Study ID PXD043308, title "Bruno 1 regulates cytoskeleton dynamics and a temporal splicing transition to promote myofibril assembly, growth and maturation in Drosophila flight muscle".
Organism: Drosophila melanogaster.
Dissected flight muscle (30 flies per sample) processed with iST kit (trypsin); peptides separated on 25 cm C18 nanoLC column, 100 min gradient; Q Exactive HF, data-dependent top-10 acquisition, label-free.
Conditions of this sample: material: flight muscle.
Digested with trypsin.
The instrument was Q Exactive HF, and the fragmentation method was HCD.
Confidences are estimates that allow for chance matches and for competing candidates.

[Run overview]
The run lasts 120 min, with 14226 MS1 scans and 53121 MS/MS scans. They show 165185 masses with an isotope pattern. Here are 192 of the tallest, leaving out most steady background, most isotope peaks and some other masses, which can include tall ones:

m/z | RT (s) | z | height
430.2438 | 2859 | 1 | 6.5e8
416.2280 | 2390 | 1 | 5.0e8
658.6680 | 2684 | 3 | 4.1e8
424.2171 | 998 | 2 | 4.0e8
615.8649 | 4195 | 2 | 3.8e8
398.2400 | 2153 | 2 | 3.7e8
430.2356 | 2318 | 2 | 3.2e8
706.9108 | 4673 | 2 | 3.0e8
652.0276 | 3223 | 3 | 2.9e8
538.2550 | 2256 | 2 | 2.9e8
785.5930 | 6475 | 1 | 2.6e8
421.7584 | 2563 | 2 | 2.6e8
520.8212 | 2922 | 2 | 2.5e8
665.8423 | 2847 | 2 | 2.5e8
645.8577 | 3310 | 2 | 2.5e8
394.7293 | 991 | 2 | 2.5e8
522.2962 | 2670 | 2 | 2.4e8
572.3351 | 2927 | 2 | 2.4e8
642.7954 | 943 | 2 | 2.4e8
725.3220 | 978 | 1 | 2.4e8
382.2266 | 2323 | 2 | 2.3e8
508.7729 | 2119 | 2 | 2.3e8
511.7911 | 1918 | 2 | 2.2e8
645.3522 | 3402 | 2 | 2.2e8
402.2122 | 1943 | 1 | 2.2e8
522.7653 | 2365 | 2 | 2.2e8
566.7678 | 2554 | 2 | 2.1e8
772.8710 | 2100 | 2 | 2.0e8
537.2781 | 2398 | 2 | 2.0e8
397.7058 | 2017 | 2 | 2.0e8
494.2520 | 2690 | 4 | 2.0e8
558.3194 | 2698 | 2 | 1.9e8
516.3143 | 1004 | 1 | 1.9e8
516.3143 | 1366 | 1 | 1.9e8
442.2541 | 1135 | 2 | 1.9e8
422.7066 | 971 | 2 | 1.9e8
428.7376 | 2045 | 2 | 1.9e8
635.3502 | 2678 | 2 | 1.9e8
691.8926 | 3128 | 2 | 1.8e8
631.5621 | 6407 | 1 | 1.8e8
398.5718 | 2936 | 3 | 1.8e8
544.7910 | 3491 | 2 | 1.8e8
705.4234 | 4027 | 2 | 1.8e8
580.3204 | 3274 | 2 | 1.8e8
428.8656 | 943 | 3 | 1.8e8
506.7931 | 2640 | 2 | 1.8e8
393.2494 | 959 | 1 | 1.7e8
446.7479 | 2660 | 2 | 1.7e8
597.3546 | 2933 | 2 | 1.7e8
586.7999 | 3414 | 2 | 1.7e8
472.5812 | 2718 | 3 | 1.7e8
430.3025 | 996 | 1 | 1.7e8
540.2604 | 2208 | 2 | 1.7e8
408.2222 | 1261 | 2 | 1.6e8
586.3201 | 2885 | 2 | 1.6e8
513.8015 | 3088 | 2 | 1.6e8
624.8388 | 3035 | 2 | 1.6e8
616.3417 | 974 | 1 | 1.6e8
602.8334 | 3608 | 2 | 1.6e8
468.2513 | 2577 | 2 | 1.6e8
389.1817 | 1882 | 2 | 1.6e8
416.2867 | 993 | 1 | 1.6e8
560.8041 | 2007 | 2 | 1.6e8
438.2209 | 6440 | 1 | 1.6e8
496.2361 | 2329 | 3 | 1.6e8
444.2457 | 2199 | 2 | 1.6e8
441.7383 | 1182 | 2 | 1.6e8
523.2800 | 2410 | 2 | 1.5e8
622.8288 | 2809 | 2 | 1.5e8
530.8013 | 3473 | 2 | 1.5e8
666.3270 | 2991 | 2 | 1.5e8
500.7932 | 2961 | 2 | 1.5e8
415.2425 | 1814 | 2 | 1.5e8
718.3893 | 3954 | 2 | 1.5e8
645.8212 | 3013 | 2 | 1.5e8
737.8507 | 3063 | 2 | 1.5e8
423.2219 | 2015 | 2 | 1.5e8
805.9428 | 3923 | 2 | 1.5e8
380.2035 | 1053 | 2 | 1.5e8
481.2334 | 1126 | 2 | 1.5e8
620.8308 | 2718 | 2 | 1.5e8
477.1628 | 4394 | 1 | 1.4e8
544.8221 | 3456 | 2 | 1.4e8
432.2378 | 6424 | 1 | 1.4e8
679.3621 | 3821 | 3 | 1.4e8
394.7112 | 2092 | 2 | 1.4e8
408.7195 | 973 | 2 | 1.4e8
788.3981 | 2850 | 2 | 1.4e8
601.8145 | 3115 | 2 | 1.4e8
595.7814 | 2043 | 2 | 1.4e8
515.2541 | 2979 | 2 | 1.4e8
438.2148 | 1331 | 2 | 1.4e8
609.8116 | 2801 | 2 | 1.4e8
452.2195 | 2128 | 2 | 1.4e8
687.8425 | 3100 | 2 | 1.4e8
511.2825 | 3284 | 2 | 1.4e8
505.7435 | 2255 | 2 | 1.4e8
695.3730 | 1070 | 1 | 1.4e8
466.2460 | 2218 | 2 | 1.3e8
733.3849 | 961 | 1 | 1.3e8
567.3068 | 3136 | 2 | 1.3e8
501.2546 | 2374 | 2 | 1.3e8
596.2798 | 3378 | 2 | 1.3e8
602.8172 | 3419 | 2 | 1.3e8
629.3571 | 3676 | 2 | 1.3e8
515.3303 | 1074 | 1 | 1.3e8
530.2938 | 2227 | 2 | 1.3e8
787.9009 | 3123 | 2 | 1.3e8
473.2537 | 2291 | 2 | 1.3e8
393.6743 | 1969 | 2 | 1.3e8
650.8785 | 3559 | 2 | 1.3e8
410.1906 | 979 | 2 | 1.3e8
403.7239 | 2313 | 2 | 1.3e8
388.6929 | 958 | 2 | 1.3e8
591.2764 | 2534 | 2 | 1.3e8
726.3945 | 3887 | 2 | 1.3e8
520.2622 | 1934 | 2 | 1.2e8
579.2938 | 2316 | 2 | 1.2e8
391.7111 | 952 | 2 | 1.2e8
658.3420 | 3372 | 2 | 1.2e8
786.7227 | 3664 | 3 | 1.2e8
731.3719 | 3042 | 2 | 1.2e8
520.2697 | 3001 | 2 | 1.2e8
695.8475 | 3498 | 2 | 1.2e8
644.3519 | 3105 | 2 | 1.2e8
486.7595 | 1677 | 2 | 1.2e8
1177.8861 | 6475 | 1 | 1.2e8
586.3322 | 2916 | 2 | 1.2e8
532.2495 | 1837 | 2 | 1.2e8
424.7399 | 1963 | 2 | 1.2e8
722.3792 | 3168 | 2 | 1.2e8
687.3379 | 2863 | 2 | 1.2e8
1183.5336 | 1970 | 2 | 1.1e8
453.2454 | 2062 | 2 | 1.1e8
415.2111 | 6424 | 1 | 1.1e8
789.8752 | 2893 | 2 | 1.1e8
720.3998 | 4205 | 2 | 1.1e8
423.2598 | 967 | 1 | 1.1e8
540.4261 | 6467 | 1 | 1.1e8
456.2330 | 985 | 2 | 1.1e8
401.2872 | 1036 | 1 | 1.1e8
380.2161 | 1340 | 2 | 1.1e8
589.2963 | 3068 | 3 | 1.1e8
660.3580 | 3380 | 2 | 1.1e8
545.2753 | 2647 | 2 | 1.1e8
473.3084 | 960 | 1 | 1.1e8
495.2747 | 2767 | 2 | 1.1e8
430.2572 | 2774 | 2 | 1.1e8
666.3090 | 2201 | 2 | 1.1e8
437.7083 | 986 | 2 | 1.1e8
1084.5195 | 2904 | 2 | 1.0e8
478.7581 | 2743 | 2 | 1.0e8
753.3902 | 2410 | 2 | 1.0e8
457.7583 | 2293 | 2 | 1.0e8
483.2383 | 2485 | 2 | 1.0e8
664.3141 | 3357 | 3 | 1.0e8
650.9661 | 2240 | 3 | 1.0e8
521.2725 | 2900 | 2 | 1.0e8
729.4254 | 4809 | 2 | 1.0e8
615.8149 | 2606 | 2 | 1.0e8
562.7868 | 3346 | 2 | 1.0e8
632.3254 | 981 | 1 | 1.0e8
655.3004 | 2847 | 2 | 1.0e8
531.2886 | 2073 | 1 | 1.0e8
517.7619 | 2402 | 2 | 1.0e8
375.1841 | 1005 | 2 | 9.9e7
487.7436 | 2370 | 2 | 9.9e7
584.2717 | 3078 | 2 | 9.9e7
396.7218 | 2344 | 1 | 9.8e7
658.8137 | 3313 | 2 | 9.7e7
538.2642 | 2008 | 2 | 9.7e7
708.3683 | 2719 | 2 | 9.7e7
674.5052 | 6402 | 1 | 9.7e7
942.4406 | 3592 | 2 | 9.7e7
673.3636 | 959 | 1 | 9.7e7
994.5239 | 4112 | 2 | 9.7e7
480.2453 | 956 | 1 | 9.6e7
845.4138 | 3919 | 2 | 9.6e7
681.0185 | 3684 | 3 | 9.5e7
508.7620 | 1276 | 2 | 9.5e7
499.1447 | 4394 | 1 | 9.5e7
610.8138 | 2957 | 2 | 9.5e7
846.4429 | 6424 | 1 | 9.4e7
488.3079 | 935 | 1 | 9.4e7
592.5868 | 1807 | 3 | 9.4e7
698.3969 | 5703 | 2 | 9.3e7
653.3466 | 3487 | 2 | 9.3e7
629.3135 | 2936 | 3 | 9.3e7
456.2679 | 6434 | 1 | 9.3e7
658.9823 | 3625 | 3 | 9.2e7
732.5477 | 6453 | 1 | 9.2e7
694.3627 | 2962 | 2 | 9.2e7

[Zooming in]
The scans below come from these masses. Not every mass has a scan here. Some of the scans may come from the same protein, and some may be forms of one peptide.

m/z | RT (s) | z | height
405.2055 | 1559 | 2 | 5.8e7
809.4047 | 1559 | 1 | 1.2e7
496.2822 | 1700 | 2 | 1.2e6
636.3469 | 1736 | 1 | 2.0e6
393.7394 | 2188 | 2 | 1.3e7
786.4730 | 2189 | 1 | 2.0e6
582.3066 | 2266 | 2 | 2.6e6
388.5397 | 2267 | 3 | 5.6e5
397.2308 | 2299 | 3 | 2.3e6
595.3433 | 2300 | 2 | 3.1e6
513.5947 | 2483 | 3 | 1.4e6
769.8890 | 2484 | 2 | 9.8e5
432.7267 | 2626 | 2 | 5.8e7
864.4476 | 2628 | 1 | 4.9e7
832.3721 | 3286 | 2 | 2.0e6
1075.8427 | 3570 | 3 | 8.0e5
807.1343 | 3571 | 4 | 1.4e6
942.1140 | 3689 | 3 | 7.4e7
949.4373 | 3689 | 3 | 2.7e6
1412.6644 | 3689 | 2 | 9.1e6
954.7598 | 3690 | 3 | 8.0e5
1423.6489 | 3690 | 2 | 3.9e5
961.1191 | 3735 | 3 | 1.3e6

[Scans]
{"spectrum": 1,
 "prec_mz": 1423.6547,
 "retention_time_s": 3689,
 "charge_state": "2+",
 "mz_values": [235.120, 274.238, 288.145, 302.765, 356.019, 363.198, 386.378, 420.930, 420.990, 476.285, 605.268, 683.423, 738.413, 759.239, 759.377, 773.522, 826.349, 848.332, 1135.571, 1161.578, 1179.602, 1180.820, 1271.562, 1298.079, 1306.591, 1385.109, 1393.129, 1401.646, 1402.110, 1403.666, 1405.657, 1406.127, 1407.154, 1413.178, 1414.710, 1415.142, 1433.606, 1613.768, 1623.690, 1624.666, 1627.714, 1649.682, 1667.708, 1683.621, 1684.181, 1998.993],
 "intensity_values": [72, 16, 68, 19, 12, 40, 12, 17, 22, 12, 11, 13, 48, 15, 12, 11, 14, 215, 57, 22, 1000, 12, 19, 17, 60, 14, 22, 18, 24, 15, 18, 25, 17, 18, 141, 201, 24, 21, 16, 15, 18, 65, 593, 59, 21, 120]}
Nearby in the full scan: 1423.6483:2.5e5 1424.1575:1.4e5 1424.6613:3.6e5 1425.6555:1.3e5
Peak identities: 363.198 = y3 +STR; 476.285 = y4 +I; 738.413 = y6 +YV; 1179.602 = y10; 1998.993 = y18; 1306.591 = y24^2; 235.120 = b2 +HP; 848.332 = b8; 1667.708 = b16; 1161.578 = y10-H2O; 1298.079 = y24-NH3^2; 288.145 = b3-H2O; 1649.682 = b16-H2O; 1415.142 = p-NH3^2
Sequences that fit:
1. HPASNFGDVSTFGNVDPTNEYVISTR and a sodium ion in place of a proton (+21.982 Da), position not fixed by the fragments | tentative, 40%
From: Arginine kinase 1 (Argk1, P48610), if the peptide is right

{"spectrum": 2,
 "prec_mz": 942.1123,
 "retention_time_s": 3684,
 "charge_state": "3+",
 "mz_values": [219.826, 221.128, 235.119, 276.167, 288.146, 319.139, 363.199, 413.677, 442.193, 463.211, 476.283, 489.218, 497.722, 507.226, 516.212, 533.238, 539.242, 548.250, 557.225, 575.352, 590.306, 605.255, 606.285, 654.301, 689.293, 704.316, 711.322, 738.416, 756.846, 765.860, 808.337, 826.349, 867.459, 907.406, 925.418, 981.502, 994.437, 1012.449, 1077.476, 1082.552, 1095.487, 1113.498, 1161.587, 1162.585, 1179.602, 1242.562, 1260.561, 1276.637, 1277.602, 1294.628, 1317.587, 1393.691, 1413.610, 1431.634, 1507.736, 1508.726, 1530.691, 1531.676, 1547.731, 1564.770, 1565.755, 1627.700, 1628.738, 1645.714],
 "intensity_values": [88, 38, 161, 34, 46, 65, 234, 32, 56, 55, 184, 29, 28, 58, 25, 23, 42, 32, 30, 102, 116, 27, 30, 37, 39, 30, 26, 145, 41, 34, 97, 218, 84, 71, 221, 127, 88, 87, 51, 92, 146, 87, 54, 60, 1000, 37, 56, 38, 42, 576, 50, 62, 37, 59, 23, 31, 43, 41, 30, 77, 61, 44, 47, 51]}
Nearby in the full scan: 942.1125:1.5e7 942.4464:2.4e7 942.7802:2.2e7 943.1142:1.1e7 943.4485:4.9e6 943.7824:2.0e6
Peak identities: 276.167 = y2 +TR; 363.199 = y3 +S; 476.283 = y4 +I; 575.352 = y5 +V; 738.416 = y6 +Y; 867.459 = y7 +E; 981.502 = y8 +N; 1082.552 = y9 +T; 1179.602 = y10 +P; 590.306 = y10^2; 1294.628 = y11 +D; 1393.691 = y12 +V; 1507.736 = y13 +N; 1564.770 = y14 +G; 235.119 = b2 +HP; 507.226 = b5 +ASN; 654.301 = b6 +F; 711.322 = b7 +G; 826.349 = b8 +D; 413.677 = b8^2; 925.418 = b9 +V; 463.211 = b9^2; 1012.449 = b10 +S; 1113.498 = b11 +T; 1260.561 = b12 +F; 1317.587 = b13 +G; 1431.634 = b14 +N; 1530.691 = b15 +V; 765.860 = b15^2; 1645.714 = b16 +D; 1161.587 = y10-H2O; 1162.585 = y10-NH3; 1277.602 = y11-NH3; 1547.731 = y14-NH3; 288.146 = b3-H2O; 489.218 = b5-H2O; 319.139 = b6-NH3^2; 808.337 = b8-H2O; 907.406 = b9-H2O; 994.437 = b10-H2O; 497.722 = b10-H2O^2; 1095.487 = b11-H2O; 548.250 = b11-H2O^2; 1242.562 = b12-H2O; 1413.610 = b14-H2O; 756.846 = b15-H2O^2; 1627.700 = b16-H2O; 442.193 = int PTNE; 605.255 = int PTNEY; 1508.726 = y13 M+1
Sequences that fit:
1. HPASNFGDVSTFGNVDPTNEYVISTR | firm, 99%
From: Arginine kinase 1 (Argk1, P48610)

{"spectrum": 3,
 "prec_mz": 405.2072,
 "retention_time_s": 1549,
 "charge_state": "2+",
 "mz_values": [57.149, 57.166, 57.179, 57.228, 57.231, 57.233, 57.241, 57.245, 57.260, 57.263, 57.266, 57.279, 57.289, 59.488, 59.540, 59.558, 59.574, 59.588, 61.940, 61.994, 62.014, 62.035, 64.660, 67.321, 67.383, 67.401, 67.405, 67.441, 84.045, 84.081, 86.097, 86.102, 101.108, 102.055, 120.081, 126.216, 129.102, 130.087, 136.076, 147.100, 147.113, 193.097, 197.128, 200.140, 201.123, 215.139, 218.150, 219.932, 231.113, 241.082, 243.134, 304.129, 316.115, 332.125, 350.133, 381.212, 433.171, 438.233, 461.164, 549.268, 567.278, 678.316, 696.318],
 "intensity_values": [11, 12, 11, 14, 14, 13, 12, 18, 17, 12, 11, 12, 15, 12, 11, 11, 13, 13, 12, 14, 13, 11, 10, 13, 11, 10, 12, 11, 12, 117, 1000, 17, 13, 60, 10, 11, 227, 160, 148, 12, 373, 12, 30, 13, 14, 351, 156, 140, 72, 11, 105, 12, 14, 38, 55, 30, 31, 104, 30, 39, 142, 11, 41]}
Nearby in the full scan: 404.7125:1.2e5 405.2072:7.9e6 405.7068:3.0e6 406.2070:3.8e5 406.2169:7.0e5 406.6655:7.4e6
Peak identities: 147.113 = y1 +K; 218.150 = y2 +A; 381.212 = y3 +Y; 438.233 = y4 +G; 567.278 = y5 +E; 696.318 = y6 +E; 243.134 = b2 +LE; 129.102 = y1-H2O; 130.087 = y1-NH3; 200.140 = y2-H2O; 201.123 = y2-NH3; 549.268 = y5-H2O; 678.316 = y6-H2O; 215.139 = a2; 316.115 = int EEG; 332.125 = int EGY-H2O; 350.133 = int EGY; 84.045 = immonium E-H2O; 84.081 = immonium K-NH3; 86.097 = immonium L/I; 101.108 = immonium K; 102.055 = immonium E; 136.076 = immonium Y
Sequences that fit:
1. LEEGYAK | firm, 99%
From: Arginine kinase 1 (Argk1, P48610)

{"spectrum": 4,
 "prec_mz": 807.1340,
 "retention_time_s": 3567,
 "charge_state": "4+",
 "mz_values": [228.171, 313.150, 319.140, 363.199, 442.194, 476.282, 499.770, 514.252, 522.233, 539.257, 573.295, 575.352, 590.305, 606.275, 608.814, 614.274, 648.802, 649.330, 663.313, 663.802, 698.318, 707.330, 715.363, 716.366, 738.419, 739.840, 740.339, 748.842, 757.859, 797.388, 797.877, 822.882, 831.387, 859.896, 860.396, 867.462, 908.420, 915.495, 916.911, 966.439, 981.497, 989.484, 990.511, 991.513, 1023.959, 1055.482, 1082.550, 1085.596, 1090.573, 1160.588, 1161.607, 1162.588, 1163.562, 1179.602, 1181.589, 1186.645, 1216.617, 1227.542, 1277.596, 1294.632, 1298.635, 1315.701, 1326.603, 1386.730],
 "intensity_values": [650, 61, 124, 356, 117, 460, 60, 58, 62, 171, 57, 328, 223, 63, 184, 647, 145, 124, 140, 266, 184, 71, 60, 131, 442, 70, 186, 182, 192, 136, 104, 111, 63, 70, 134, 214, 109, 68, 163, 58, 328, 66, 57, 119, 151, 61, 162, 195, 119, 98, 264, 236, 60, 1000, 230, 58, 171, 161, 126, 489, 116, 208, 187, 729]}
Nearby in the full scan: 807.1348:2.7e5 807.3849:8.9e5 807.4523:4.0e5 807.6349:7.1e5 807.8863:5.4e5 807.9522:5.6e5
Peak identities: 363.199 = y3 +STR; 476.282 = y4 +I; 575.352 = y5 +V; 738.419 = y6 +Y; 867.462 = y7 +E; 981.497 = y8 +N; 1082.550 = y9 +T; 1179.602 = y10 +P; 590.305 = y10^2; 1294.632 = y11 +D; 539.257 = b4; 908.420 = b8; 1055.482 = b9 +F; 1227.542 = b11 +GD; 614.274 = b11^2; 1326.603 = b12 +V; 663.802 = b12^2; 707.330 = b13^2 +S; 757.859 = b14^2 +T; 831.387 = b15^2 +F; 859.896 = b16^2 +G; 916.911 = b17^2 +N; 966.439 = b18^2 +V; 1023.959 = b19^2 +D; 1161.607 = y10-H2O; 1162.588 = y10-NH3; 1277.596 = y11-NH3; 522.233 = b4-NH3; 698.318 = b13-H2O^2; 748.842 = b14-H2O^2; 822.882 = b15-NH3^2; 313.150 = int PTN; 319.140 = int NFG; 442.194 = int PTNE; 860.396 = b16^2 M+1
Sequences that fit:
1. TDK[Carbamidomethyl]HPASNFGDVSTFGNVDPTNEYVISTR | tentative, 50%
2. TDKH[Carbamidomethyl]PASNFGDVSTFGNVDPTNEYVISTR | speculative, 20%
The fragments leave the site open.
From: Arginine kinase 1 (Argk1, P48610), if the peptide is right

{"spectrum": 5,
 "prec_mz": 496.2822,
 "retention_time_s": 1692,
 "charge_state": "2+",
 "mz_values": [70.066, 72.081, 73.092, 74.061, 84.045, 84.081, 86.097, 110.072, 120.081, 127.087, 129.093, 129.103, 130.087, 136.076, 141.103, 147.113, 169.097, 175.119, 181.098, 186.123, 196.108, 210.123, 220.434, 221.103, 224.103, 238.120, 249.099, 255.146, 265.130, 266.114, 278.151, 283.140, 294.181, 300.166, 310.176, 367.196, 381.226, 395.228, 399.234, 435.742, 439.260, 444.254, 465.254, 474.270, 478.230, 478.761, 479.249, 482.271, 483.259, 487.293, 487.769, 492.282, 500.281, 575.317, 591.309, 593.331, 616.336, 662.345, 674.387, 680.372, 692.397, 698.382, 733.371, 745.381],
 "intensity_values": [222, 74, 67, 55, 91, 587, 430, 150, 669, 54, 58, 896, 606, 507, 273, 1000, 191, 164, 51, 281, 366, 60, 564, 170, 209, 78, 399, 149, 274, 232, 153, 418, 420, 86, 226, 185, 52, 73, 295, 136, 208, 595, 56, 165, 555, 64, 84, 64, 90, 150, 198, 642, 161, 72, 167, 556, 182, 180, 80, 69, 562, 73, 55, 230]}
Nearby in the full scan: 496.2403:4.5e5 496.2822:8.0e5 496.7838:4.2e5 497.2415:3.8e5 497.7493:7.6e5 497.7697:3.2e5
Peak identities: 147.113 = y1 +K; 294.181 = y2 +F; 395.228 = y3 +T; 492.282 = y4 +P; 593.331 = y5 +T; 692.397 = y6 +V; 439.260 = y7^2 +K[Carbamidomethyl]; 300.166 = b2 +NK[Carbamidomethyl]; 399.234 = b3 +V; 500.281 = b4 +T; 698.382 = b6 +PT; 129.103 = y1-H2O; 130.087 = y1-NH3; 474.270 = y4-H2O; 575.317 = y5-H2O; 674.387 = y6-H2O; 283.140 = b2-NH3; 381.226 = b3-H2O; 482.271 = b4-H2O; 483.259 = b4-NH3; 680.372 = b6-H2O; 487.769 = p-NH3^2; 70.066 = immonium P; 72.081 = immonium V; 74.061 = immonium T; 84.081 = immonium K-NH3; 120.081 = immonium F
Sequences that fit:
1. NK[Carbamidomethyl]VTPTFK | fair, 70%
2. [Carbamidomethyl]-NKVTPTFK | speculative, 5%
The fragments leave the site open.
From: Arginine kinase 1 (Argk1, P48610), if the peptide is right

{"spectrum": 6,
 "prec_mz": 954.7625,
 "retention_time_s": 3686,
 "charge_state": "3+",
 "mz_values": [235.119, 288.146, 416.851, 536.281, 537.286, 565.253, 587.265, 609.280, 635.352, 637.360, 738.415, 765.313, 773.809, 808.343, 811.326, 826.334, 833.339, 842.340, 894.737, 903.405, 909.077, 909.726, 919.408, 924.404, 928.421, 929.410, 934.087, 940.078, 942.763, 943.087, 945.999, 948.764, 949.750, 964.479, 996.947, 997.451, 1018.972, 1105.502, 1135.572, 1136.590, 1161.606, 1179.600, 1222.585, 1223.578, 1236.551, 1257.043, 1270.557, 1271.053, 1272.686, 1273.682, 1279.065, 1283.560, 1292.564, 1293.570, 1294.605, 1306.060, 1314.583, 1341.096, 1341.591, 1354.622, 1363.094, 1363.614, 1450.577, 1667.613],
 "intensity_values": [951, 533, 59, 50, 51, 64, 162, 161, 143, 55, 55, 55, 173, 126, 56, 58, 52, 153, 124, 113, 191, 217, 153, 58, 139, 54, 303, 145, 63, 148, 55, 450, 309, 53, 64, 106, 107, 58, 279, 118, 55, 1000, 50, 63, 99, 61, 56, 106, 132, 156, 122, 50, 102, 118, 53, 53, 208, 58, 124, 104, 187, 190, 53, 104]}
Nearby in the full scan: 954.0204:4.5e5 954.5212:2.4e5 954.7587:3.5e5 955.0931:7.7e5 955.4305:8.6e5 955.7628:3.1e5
Peak identities: 738.415 = y6; 1179.600 = y10; 1018.972 = y18^2; 1279.065 = y23^2; 1314.583 = y24^2 +A; 1363.094 = y25^2 +P; 909.077 = y25^3; 235.119 = b2 +HP; 842.340 = b16^2; 964.479 = y8-NH3; 1270.557 = y23-NH3^2; 1306.060 = y24-NH3^2; 288.146 = b3-H2O; 808.343 = b8-H2O; 833.339 = b16-H2O^2; 948.764 = p-H2O^3; 1271.053 = y23-NH3^2 M+1
Sequences that fit:
1. HPASNFGDVSTFGNVDPTNEYVISTR with a potassium ion in place of a proton (+37.956 Da); the site is not settled | tentative, 40%
From: Arginine kinase 1 (Argk1, P48610), if the peptide is right

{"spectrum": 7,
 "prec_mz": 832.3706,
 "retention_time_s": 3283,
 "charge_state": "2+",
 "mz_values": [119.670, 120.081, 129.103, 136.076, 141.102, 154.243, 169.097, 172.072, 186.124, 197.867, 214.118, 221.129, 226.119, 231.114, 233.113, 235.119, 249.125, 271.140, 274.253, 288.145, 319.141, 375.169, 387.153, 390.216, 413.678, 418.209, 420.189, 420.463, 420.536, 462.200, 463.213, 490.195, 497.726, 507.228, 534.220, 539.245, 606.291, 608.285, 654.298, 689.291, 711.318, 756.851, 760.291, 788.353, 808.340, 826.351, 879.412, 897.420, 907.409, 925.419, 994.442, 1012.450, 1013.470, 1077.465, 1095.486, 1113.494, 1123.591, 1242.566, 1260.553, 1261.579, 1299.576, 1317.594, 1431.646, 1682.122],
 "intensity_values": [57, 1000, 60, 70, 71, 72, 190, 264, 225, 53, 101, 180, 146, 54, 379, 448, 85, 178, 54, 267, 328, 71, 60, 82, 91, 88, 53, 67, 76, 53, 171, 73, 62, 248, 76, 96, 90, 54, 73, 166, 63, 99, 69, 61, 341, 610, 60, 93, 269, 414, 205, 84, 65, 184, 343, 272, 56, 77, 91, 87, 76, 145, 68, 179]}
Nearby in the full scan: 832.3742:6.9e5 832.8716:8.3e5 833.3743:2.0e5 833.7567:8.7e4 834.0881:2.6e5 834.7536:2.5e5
Against scan 2, the neutral mass is about 1160.59 Da lighter. Shared peaks include scan 2's b8^2, b9, b9^2, b10, b11, b12, b13 and b14.
Peak identities: 233.113 = y2 +VD; 235.119 = b2 +HP; 507.228 = b5 +ASN; 654.298 = b6 +F; 711.318 = b7 +G; 826.351 = b8 +D; 413.678 = b8^2; 925.419 = b9 +V; 463.213 = b9^2; 1012.450 = b10 +S; 1113.494 = b11 +T; 1260.553 = b12 +F; 1317.594 = b13 +G; 1431.646 = b14 +N; 387.153 = y4-NH3; 534.220 = y5-NH3; 288.145 = b3-H2O; 808.340 = b8-H2O; 907.409 = b9-H2O; 994.442 = b10-H2O; 497.726 = b10-H2O^2; 1095.486 = b11-H2O; 1242.566 = b12-H2O; 1299.576 = b13-H2O; 756.851 = b15-H2O^2; 897.420 = a9; 141.102 = int PA-CO; 169.097 = int PA; 172.072 = int GN; 186.124 = int NV-CO; 214.118 = int NV; 221.129 = int TF-CO; 231.114 = int TF-H2O; 249.125 = int TF; 271.140 = int GNV; 319.141 = int NFG; 418.209 = int FGNV; 420.189 = int ASNF; 120.081 = immonium F
Sequences that fit:
1. HPASNFGDVSTFGNVD | firm, 99%
From: Arginine kinase 1 (Argk1, P48610)

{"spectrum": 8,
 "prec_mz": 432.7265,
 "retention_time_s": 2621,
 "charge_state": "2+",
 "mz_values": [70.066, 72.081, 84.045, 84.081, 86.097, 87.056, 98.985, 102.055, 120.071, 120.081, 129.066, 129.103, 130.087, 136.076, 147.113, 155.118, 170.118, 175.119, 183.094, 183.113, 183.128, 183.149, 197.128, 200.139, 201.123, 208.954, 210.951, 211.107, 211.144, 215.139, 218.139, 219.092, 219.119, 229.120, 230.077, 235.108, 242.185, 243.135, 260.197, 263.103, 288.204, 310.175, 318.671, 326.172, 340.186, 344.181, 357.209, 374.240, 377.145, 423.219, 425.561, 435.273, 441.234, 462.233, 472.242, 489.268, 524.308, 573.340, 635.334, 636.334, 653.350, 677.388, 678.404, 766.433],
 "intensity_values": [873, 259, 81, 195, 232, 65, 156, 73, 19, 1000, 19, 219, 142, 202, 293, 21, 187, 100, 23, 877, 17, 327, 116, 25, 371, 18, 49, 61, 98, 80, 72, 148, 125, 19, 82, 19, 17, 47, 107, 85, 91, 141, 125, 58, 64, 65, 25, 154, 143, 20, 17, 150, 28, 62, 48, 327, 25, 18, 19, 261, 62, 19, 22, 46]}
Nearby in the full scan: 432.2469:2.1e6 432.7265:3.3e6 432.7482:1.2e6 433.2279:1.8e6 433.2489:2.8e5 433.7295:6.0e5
Peak identities: 147.113 = y1 +K; 260.197 = y2 +L; 374.240 = y3 +N; 489.268 = y4 +D; 636.334 = y5 +F; 318.671 = y5^2; 229.120 = b2 +EV; 129.103 = y1-H2O; 130.087 = y1-NH3; 242.185 = y2-H2O; 357.209 = y3-NH3; 472.242 = y4-NH3; 211.107 = b2-H2O; 102.055 = a1; 201.123 = a2; 377.145 = int FDN; 72.081 = immonium V; 84.045 = immonium E-H2O; 84.081 = immonium K-NH3; 86.097 = immonium L/I; 87.056 = immonium N; 120.081 = immonium F
Sequences that fit:
1. EVFDNLK | firm, 99%
From: Arginine kinase 1 (Argk1, P48610)

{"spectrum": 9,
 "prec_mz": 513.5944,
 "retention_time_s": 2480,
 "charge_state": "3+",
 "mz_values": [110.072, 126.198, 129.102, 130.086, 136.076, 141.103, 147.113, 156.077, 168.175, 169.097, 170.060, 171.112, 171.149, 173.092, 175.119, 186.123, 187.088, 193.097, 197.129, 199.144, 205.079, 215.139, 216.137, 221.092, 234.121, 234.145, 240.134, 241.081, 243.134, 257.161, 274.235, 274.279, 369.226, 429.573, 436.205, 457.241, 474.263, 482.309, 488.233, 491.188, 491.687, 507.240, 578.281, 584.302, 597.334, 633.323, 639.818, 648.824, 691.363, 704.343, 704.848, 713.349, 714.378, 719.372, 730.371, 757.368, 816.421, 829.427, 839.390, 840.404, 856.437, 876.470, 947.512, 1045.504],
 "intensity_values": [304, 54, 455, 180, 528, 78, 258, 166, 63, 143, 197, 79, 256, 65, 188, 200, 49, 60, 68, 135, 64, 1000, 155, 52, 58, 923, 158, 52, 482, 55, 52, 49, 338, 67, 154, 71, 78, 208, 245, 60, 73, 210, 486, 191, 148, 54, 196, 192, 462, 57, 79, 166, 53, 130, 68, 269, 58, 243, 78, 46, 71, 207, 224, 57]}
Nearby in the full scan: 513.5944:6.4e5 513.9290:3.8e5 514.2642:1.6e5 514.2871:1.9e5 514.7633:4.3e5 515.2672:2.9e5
Against scan 3, the neutral mass is about 729.36 Da heavier. Shared peaks include that scan's b2 and y1. Shifted by that mass: scan 3's y2 to 947.512 (y9 here).
Peak identities: 147.113 = y1 +K; 234.145 = y2 +S; 436.205 = y4 +SD; 507.240 = y5 +A; 578.281 = y6 +A; 691.363 = y7 +L; 876.470 = y8 +K[Carbamidomethyl]; 947.512 = y9 +A; 474.263 = y9^2; 584.302 = y11^2 +GY; 648.824 = y12^2 +E; 713.349 = y13^2 +E; 243.134 = b2 +LE; 129.102 = y1-H2O; 130.086 = y1-NH3; 216.137 = y2-H2O; 639.818 = y12-H2O^2; 704.343 = y13-H2O^2; 215.139 = a2; 193.097 = int GY-CO; 221.092 = int GY; 257.161 = int AK[Carbamidomethyl]; 136.076 = immonium Y; 704.848 = y13-H2O^2 M+1
Sequences that fit:
1. LEEGYAK[Carbamidomethyl]LAASDSK | good, 90%
From: Arginine kinase 1 (Argk1, P48610)

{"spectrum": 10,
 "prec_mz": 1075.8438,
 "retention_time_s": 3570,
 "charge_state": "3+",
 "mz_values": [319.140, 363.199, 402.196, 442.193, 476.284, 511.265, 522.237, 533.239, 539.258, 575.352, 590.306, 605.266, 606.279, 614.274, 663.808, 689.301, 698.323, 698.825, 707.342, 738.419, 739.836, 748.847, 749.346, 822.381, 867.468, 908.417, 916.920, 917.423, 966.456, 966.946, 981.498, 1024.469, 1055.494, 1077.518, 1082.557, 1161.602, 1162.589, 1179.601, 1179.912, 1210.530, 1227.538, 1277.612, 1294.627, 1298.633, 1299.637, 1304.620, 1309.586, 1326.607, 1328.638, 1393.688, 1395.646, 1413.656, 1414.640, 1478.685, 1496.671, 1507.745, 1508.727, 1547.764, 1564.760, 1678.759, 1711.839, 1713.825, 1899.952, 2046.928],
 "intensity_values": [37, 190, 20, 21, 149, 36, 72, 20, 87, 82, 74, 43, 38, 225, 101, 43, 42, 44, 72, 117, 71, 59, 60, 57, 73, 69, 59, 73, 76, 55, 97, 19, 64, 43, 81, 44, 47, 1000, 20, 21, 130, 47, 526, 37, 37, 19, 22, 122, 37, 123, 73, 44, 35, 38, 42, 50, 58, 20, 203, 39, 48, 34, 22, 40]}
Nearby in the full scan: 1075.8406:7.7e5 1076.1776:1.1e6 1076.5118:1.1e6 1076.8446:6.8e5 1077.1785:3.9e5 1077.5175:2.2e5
Peak identities: 363.199 = y3 +STR; 476.284 = y4 +I; 575.352 = y5 +V; 738.419 = y6 +Y; 867.468 = y7 +E; 981.498 = y8 +N; 1082.557 = y9 +T; 1179.601 = y10 +P; 590.306 = y10^2; 1294.627 = y11 +D; 1393.688 = y12 +V; 1507.745 = y13 +N; 1564.760 = y14 +G; 1711.839 = y15 +F; 402.196 = b3 +TDK[Carbamidomethyl]; 539.258 = b4 +H; 707.342 = b6 +PA; 908.417 = b8 +SN; 1055.494 = b9 +F; 1227.538 = b11 +GD; 614.274 = b11^2; 1326.607 = b12 +V; 663.808 = b12^2; 1413.656 = b13 +S; 916.920 = b17^2; 966.456 = b18^2 +V; 2046.928 = b19 +D; 1161.602 = y10-H2O; 1162.589 = y10-NH3; 1277.612 = y11-NH3; 1077.518 = y20-NH3^2; 522.237 = b4-NH3; 1210.530 = b11-NH3; 605.266 = b11-H2O^2; 1309.586 = b12-NH3; 1395.646 = b13-H2O; 698.323 = b13-H2O^2; 1496.671 = b14-H2O; 748.847 = b14-H2O^2; 749.346 = b14-NH3^2; 822.381 = b15-H2O^2; 511.265 = a4; 319.140 = int NFG; 442.193 = int PTNE; 698.825 = b13-H2O^2 M+1; 917.423 = b17^2 M+1
Sequences that fit:
1. TDK[Carbamidomethyl]HPASNFGDVSTFGNVDPTNEYVISTR | speculative, 35%
2. [Carbamidomethyl]-TDKHPASNFGDVSTFGNVDPTNEYVISTR | speculative, 30%
The fragments leave the site open.
From: Arginine kinase 1 (Argk1, P48610), if the peptide is right

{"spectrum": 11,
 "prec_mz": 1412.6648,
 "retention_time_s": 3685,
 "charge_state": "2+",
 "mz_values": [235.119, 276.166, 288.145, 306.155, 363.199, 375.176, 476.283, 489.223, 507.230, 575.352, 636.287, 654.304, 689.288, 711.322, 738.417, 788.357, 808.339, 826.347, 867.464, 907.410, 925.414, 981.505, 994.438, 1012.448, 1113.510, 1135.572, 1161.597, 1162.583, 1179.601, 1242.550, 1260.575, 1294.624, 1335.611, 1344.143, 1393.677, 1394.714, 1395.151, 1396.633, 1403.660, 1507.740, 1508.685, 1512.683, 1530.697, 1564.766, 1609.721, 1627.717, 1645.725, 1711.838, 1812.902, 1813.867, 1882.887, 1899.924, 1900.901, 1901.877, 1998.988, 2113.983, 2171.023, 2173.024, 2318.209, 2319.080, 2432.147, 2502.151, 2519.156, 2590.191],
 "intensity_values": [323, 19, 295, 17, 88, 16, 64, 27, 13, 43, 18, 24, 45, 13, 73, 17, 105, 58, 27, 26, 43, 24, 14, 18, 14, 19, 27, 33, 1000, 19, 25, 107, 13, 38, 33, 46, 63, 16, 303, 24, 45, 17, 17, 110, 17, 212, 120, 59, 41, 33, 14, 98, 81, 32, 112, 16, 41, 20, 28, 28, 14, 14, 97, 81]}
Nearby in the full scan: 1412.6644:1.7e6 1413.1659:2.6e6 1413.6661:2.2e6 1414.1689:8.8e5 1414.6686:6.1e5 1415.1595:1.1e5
Same neutral mass as scan 2, in a different charge state and at about the same time. The peaks in common include scan 2's y6, y7, y8, y10, y11, y12, y13 and y14.
Peak identities: 276.166 = y2 +TR; 363.199 = y3 +S; 476.283 = y4 +I; 575.352 = y5 +V; 738.417 = y6 +Y; 867.464 = y7 +E; 981.505 = y8 +N; 1179.601 = y10 +PT; 1294.624 = y11 +D; 1393.677 = y12 +V; 1507.740 = y13 +N; 1564.766 = y14 +G; 1711.838 = y15 +F; 1812.902 = y16 +T; 1899.924 = y17 +S; 1998.988 = y18 +V; 2113.983 = y19 +D; 2171.023 = y20 +G; 2432.147 = y22 +NF; 2519.156 = y23 +S; 2590.191 = y24 +A; 1344.143 = y25^2 +P; 235.119 = b2 +HP; 306.155 = b3 +A; 507.230 = b5 +SN; 654.304 = b6 +F; 711.322 = b7 +G; 826.347 = b8 +D; 925.414 = b9 +V; 1012.448 = b10 +S; 1113.510 = b11 +T; 1260.575 = b12 +F; 1530.697 = b15 +GNV; 1645.725 = b16 +D; 1161.597 = y10-H2O; 1162.583 = y10-NH3; 1882.887 = y17-NH3; 2502.151 = y23-NH3; 1335.611 = y25-NH3^2; 288.145 = b3-H2O; 375.176 = b4-H2O; 489.223 = b5-H2O; 636.287 = b6-H2O; 808.339 = b8-H2O; 907.410 = b9-H2O; 994.438 = b10-H2O; 1242.550 = b12-H2O; 1512.683 = b15-H2O; 1627.717 = b16-H2O; 1403.660 = p-H2O^2
Sequences that fit:
1. HPASNFGDVSTFGNVDPTNEYVISTR | firm, 99%
From: Arginine kinase 1 (Argk1, P48610)

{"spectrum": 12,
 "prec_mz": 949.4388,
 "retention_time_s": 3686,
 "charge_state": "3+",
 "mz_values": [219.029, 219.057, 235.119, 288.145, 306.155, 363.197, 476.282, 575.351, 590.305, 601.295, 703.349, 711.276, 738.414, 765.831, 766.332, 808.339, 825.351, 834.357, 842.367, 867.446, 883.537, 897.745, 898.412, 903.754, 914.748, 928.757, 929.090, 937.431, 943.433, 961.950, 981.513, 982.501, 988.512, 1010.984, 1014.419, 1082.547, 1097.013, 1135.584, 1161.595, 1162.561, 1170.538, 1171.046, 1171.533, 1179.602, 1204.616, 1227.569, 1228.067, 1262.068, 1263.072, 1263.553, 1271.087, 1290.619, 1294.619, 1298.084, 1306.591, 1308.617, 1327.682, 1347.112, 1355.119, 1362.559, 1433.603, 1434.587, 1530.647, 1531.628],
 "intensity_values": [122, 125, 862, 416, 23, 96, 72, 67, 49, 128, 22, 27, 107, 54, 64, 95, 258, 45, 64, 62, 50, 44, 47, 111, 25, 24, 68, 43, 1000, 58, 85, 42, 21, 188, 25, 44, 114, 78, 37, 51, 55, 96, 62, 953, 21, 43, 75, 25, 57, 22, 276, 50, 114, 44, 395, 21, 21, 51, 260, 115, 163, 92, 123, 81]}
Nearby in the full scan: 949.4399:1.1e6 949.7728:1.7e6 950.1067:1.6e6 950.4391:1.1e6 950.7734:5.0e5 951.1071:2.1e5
Against scan 2, this peptide measures about 21.98 Da heavier. The peaks in common include that scan's y4, y5, y6, y7, y8, y9, y10 and y10^2.
Peak identities: 363.197 = y3 +STR; 476.282 = y4 +I; 575.351 = y5 +V; 738.414 = y6 +Y; 867.446 = y7 +E; 981.513 = y8 +N; 1082.547 = y9 +T; 1179.602 = y10 +P; 590.305 = y10^2; 1010.984 = y18^2; 1097.013 = y20^2 +GD; 1170.538 = y21^2 +F; 1227.569 = y22^2 +N; 1271.087 = y23^2 +S; 1306.591 = y24^2 +A; 1355.119 = y25^2 +P; 903.754 = y25^3; 235.119 = b2 +HP; 306.155 = b3 +A; 834.357 = b16^2; 1161.595 = y10-H2O; 1162.561 = y10-NH3; 1262.068 = y23-H2O^2; 1298.084 = y24-NH3^2; 288.145 = b3-H2O; 808.339 = b8-H2O; 825.351 = b16-H2O^2; 943.433 = p-H2O^3; 1171.046 = y21^2 M+1; 1228.067 = y22^2 M+1
Sequences that fit:
1. HPASNFGDVSTFGNVDPTNEYVISTR, carrying a sodium ion in place of a proton (+21.982 Da) at an undetermined site | good, 90%
From: Arginine kinase 1 (Argk1, P48610)

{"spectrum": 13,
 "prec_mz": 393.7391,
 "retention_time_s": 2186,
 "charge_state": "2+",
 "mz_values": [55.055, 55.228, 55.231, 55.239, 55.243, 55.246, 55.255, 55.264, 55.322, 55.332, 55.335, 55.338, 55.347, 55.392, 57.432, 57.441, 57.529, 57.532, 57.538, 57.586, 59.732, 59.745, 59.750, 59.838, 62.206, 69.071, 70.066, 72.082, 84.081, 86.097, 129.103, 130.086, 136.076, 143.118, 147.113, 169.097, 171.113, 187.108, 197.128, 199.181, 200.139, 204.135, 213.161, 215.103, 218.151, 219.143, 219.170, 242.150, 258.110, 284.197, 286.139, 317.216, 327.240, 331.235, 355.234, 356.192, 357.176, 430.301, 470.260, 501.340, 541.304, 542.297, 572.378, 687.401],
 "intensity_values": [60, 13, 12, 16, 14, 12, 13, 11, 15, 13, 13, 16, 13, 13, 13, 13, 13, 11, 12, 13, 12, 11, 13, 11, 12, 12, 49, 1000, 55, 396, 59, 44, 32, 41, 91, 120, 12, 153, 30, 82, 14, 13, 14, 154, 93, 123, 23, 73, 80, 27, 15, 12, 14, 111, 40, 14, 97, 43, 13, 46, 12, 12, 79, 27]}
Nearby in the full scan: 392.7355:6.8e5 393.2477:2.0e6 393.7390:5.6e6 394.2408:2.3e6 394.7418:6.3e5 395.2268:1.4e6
Peak identities: 147.113 = y1 +K; 218.151 = y2 +A; 331.235 = y3 +L; 430.301 = y4 +V; 501.340 = y5 +A; 572.378 = y6 +A; 687.401 = y7 +D; 215.103 = b2 +VD; 286.139 = b3 +A; 357.176 = b4 +A; 129.103 = y1-H2O; 130.086 = y1-NH3; 200.139 = y2-H2O; 187.108 = a2; 143.118 = int AV-CO; 171.113 = int AV; 213.161 = int VL; 242.150 = int AAV; 258.110 = int DAA; 284.197 = int AVL; 355.234 = int AAVL; 72.082 = immonium V; 84.081 = immonium K-NH3; 86.097 = immonium L/I
Sequences that fit:
1. VDAAVLAK | firm, 99%
From: Arginine kinase 1 (Argk1, P48610)

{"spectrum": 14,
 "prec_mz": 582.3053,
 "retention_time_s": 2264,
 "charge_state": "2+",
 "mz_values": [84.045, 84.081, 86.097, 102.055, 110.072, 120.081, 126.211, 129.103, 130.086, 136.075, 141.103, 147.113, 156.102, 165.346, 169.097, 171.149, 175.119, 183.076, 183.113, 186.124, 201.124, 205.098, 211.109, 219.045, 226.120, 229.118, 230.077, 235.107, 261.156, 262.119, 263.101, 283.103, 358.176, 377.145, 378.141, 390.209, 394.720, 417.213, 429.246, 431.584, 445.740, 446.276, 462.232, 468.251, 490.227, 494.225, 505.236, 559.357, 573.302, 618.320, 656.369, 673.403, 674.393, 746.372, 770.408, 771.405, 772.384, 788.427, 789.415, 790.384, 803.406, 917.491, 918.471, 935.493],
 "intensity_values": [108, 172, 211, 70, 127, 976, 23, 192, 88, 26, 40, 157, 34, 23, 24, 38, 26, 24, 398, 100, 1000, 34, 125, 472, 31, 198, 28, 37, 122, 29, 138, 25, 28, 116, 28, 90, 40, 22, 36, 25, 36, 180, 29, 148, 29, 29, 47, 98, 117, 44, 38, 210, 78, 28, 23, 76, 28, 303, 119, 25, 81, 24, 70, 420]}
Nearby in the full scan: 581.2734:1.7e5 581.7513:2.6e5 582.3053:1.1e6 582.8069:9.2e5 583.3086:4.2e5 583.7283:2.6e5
Against scan 8, the neutral mass is about 299.16 Da heavier. The peaks in common include scan 8's b2 and y1. Shifted by that mass, divided by the ion's charge: scan 8's y2 to 559.357 (y4 here), y3 to 673.403 (y5 here), y4 to 788.427 (y6 here), y5 to 935.493 (y7 here), y5^2 to 468.251 (y7^2 here).
Peak identities: 147.113 = y1 +K; 261.156 = y2 +N; 446.276 = y3 +K[Carbamidomethyl]; 559.357 = y4 +L; 673.403 = y5 +N; 788.427 = y6 +D; 394.720 = y6^2; 935.493 = y7 +F; 468.251 = y7^2; 229.118 = b2 +EV; 129.103 = y1-H2O; 130.086 = y1-NH3; 429.246 = y3-NH3; 656.369 = y5-NH3; 770.408 = y6-H2O; 771.405 = y6-NH3; 917.491 = y7-H2O; 918.471 = y7-NH3; 211.109 = b2-H2O; 358.176 = b3-H2O; 102.055 = a1; 201.124 = a2; 573.302 = p-H2O^2; 230.077 = int DN; 235.107 = int FD-CO; 263.101 = int FD; 377.145 = int FDN; 490.227 = int FDNL; 84.045 = immonium E-H2O; 84.081 = immonium K-NH3; 86.097 = immonium L/I; 120.081 = immonium F
Sequences that fit:
1. EVFDNLK[Carbamidomethyl]NK | good, 90%
From: Arginine kinase 1 (Argk1, P48610)

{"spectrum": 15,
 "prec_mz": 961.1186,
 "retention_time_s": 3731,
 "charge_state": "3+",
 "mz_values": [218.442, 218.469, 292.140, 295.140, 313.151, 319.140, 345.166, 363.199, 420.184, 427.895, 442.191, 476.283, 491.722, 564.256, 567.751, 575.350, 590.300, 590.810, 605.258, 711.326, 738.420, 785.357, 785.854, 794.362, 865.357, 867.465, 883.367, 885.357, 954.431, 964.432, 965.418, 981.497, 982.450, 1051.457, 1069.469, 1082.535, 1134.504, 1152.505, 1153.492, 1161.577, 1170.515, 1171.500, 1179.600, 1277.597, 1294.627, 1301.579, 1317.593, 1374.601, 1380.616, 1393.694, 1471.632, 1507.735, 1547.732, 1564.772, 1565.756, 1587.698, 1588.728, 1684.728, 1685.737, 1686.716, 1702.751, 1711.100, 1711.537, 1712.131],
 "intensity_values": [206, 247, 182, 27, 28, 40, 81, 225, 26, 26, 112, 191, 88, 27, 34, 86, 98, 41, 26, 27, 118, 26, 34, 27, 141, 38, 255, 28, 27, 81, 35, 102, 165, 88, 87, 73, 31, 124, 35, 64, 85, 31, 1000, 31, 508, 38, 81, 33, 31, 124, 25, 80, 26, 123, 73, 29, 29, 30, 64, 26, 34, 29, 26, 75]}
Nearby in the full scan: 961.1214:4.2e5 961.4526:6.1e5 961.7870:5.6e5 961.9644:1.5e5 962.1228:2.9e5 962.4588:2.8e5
Compared with scan 2, the neutral mass is about 57.02 Da heavier. Recurring here: that scan's y8, y9, y10, y10^2, y11, y12, y13 and y14. Moved by the same mass, divided by the ion's charge: that scan's b2 to 292.140, b5 to 564.256, b6 to 711.326, b8 to 883.367, b8^2 to 442.191.
Peak identities: 363.199 = y3 +STR; 476.283 = y4 +I; 575.350 = y5 +V; 738.420 = y6 +Y; 867.465 = y7 +E; 981.497 = y8 +N; 1082.535 = y9 +T; 1179.600 = y10 +P; 590.300 = y10^2; 1294.627 = y11 +D; 1393.694 = y12 +V; 1507.735 = y13 +N; 1564.772 = y14 +G; 292.140 = b2 +H[Carbamidomethyl]P; 564.256 = b5 +ASN; 711.326 = b6 +F; 883.367 = b8 +GD; 442.191 = b8^2; 982.450 = b9 +V; 491.722 = b9^2; 1069.469 = b10 +S; 1170.515 = b11 +T; 1317.593 = b12 +F; 1374.601 = b13 +G; 1587.698 = b15 +NV; 794.362 = b15^2; 1702.751 = b16 +D; 1161.577 = y10-H2O; 1277.597 = y11-NH3; 1547.732 = y14-NH3; 345.166 = b3-H2O; 865.357 = b8-H2O; 964.432 = b9-H2O; 965.418 = b9-NH3; 1051.457 = b10-H2O; 1152.505 = b11-H2O; 1153.492 = b11-NH3; 1471.632 = b14-NH3; 785.357 = b15-H2O^2; 785.854 = b15-NH3^2; 1684.728 = b16-H2O; 1685.737 = b16-NH3; 295.140 = int PTN-H2O; 313.151 = int PTN; 319.140 = int NFG; 605.258 = int PTNEY
Sequences that fit:
1. H[Carbamidomethyl]PASNFGDVSTFGNVDPTNEYVISTR | fair, 70%
From: Arginine kinase 1 (Argk1, P48610), if the peptide is right

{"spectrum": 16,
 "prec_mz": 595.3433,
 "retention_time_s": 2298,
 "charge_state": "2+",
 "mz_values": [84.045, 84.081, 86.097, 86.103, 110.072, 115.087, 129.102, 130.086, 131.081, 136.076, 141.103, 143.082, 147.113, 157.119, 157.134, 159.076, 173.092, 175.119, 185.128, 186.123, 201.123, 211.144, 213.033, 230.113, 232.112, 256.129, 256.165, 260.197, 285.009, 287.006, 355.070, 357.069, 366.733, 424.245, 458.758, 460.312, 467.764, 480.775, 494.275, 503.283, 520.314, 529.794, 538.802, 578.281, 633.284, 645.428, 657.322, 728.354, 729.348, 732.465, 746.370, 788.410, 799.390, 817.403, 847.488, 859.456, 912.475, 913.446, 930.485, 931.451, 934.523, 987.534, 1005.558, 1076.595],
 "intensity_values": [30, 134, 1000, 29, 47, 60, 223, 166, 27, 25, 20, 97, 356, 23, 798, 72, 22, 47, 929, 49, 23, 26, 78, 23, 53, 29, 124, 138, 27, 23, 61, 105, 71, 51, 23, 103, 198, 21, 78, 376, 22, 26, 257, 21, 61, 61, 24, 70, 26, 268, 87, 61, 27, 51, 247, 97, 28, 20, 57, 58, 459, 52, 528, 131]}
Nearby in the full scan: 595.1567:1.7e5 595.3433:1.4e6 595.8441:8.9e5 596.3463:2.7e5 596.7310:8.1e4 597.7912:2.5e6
Peak identities: 147.113 = y1 +K; 260.197 = y2 +L; 460.312 = y4 +SL; 645.428 = y5 +K[Carbamidomethyl]; 732.465 = y6 +S; 366.733 = y6^2; 847.488 = y7 +D; 424.245 = y7^2; 934.523 = y8 +S; 467.764 = y8^2; 1005.558 = y9 +A; 503.283 = y9^2; 1076.595 = y10 +A; 538.802 = y10^2; 185.128 = b2 +LA; 256.165 = b3 +A; 817.403 = b8; 930.485 = b9 +L; 129.102 = y1-H2O; 130.086 = y1-NH3; 458.758 = y8-H2O^2; 494.275 = y9-H2O^2; 529.794 = y10-H2O^2; 799.390 = b8-H2O; 912.475 = b9-H2O; 157.134 = a2; 115.087 = int AA-CO; 131.081 = int AS-CO; 143.082 = int AA; 159.076 = int AS; 201.123 = int SL; 230.113 = int AAS; 84.081 = immonium K-NH3; 86.097 = immonium L/I
Sequences that fit:
1. LAASDSK[Carbamidomethyl]SLLK | good, 90%
From: Arginine kinase 1 (Argk1, P48610)

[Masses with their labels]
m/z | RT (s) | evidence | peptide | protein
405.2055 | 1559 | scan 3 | LEEGYAK | Argk1
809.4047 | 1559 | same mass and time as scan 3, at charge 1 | LEEGYAK | Argk1
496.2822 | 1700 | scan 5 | NK[Carbamidomethyl]VTPTFK (uncertain) | Argk1, if the peptide is right
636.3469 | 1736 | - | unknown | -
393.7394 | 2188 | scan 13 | VDAAVLAK | Argk1
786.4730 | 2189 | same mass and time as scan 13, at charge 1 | VDAAVLAK | Argk1
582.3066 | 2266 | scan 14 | EVFDNLK[Carbamidomethyl]NK | Argk1
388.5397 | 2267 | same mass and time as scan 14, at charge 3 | EVFDNLK[Carbamidomethyl]NK | Argk1
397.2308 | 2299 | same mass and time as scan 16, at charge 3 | LAASDSK[Carbamidomethyl]SLLK | Argk1
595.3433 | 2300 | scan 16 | LAASDSK[Carbamidomethyl]SLLK | Argk1
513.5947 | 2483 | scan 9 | LEEGYAK[Carbamidomethyl]LAASDSK | Argk1
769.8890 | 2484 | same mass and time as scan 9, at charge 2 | LEEGYAK[Carbamidomethyl]LAASDSK | Argk1
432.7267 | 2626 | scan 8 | EVFDNLK | Argk1
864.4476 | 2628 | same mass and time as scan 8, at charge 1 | EVFDNLK | Argk1
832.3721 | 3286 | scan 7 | HPASNFGDVSTFGNVD | Argk1
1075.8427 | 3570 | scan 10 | TDK[Carbamidomethyl]HPASNFGDVSTFGNVDPTNEYVISTR (only a guess) | Argk1, if the peptide is right
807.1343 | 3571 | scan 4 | TDK[Carbamidomethyl]HPASNFGDVSTFGNVDPTNEYVISTR (only a guess) | Argk1, if the peptide is right
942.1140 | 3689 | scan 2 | HPASNFGDVSTFGNVDPTNEYVISTR | Argk1
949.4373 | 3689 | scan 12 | HPASNFGDVSTFGNVDPTNEYVISTR + a sodium ion in place of a proton (+21.982 Da) (site open) | Argk1
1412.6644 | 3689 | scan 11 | HPASNFGDVSTFGNVDPTNEYVISTR | Argk1
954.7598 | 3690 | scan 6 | HPASNFGDVSTFGNVDPTNEYVISTR + a potassium ion in place of a proton (+37.956 Da) (site open) (only a guess) | Argk1, if the peptide is right
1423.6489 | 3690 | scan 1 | HPASNFGDVSTFGNVDPTNEYVISTR and a sodium ion in place of a proton (+21.982 Da), position not fixed by the fragments (only a guess) | Argk1, if the peptide is right
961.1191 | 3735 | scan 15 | H[Carbamidomethyl]PASNFGDVSTFGNVDPTNEYVISTR (uncertain) | Argk1, if the peptide is right

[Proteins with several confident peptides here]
- Scans 2, 3, 7, 8, 9, 11, 12, 13, 14 and 16: 8 peptides of Arginine kinase 1 (Argk1, P48610). These scans cover residues 2-27, 33-41 and 99-124 of its 356 residues. Scans 1, 4, 5, 6, 10 and 15 may belong here too.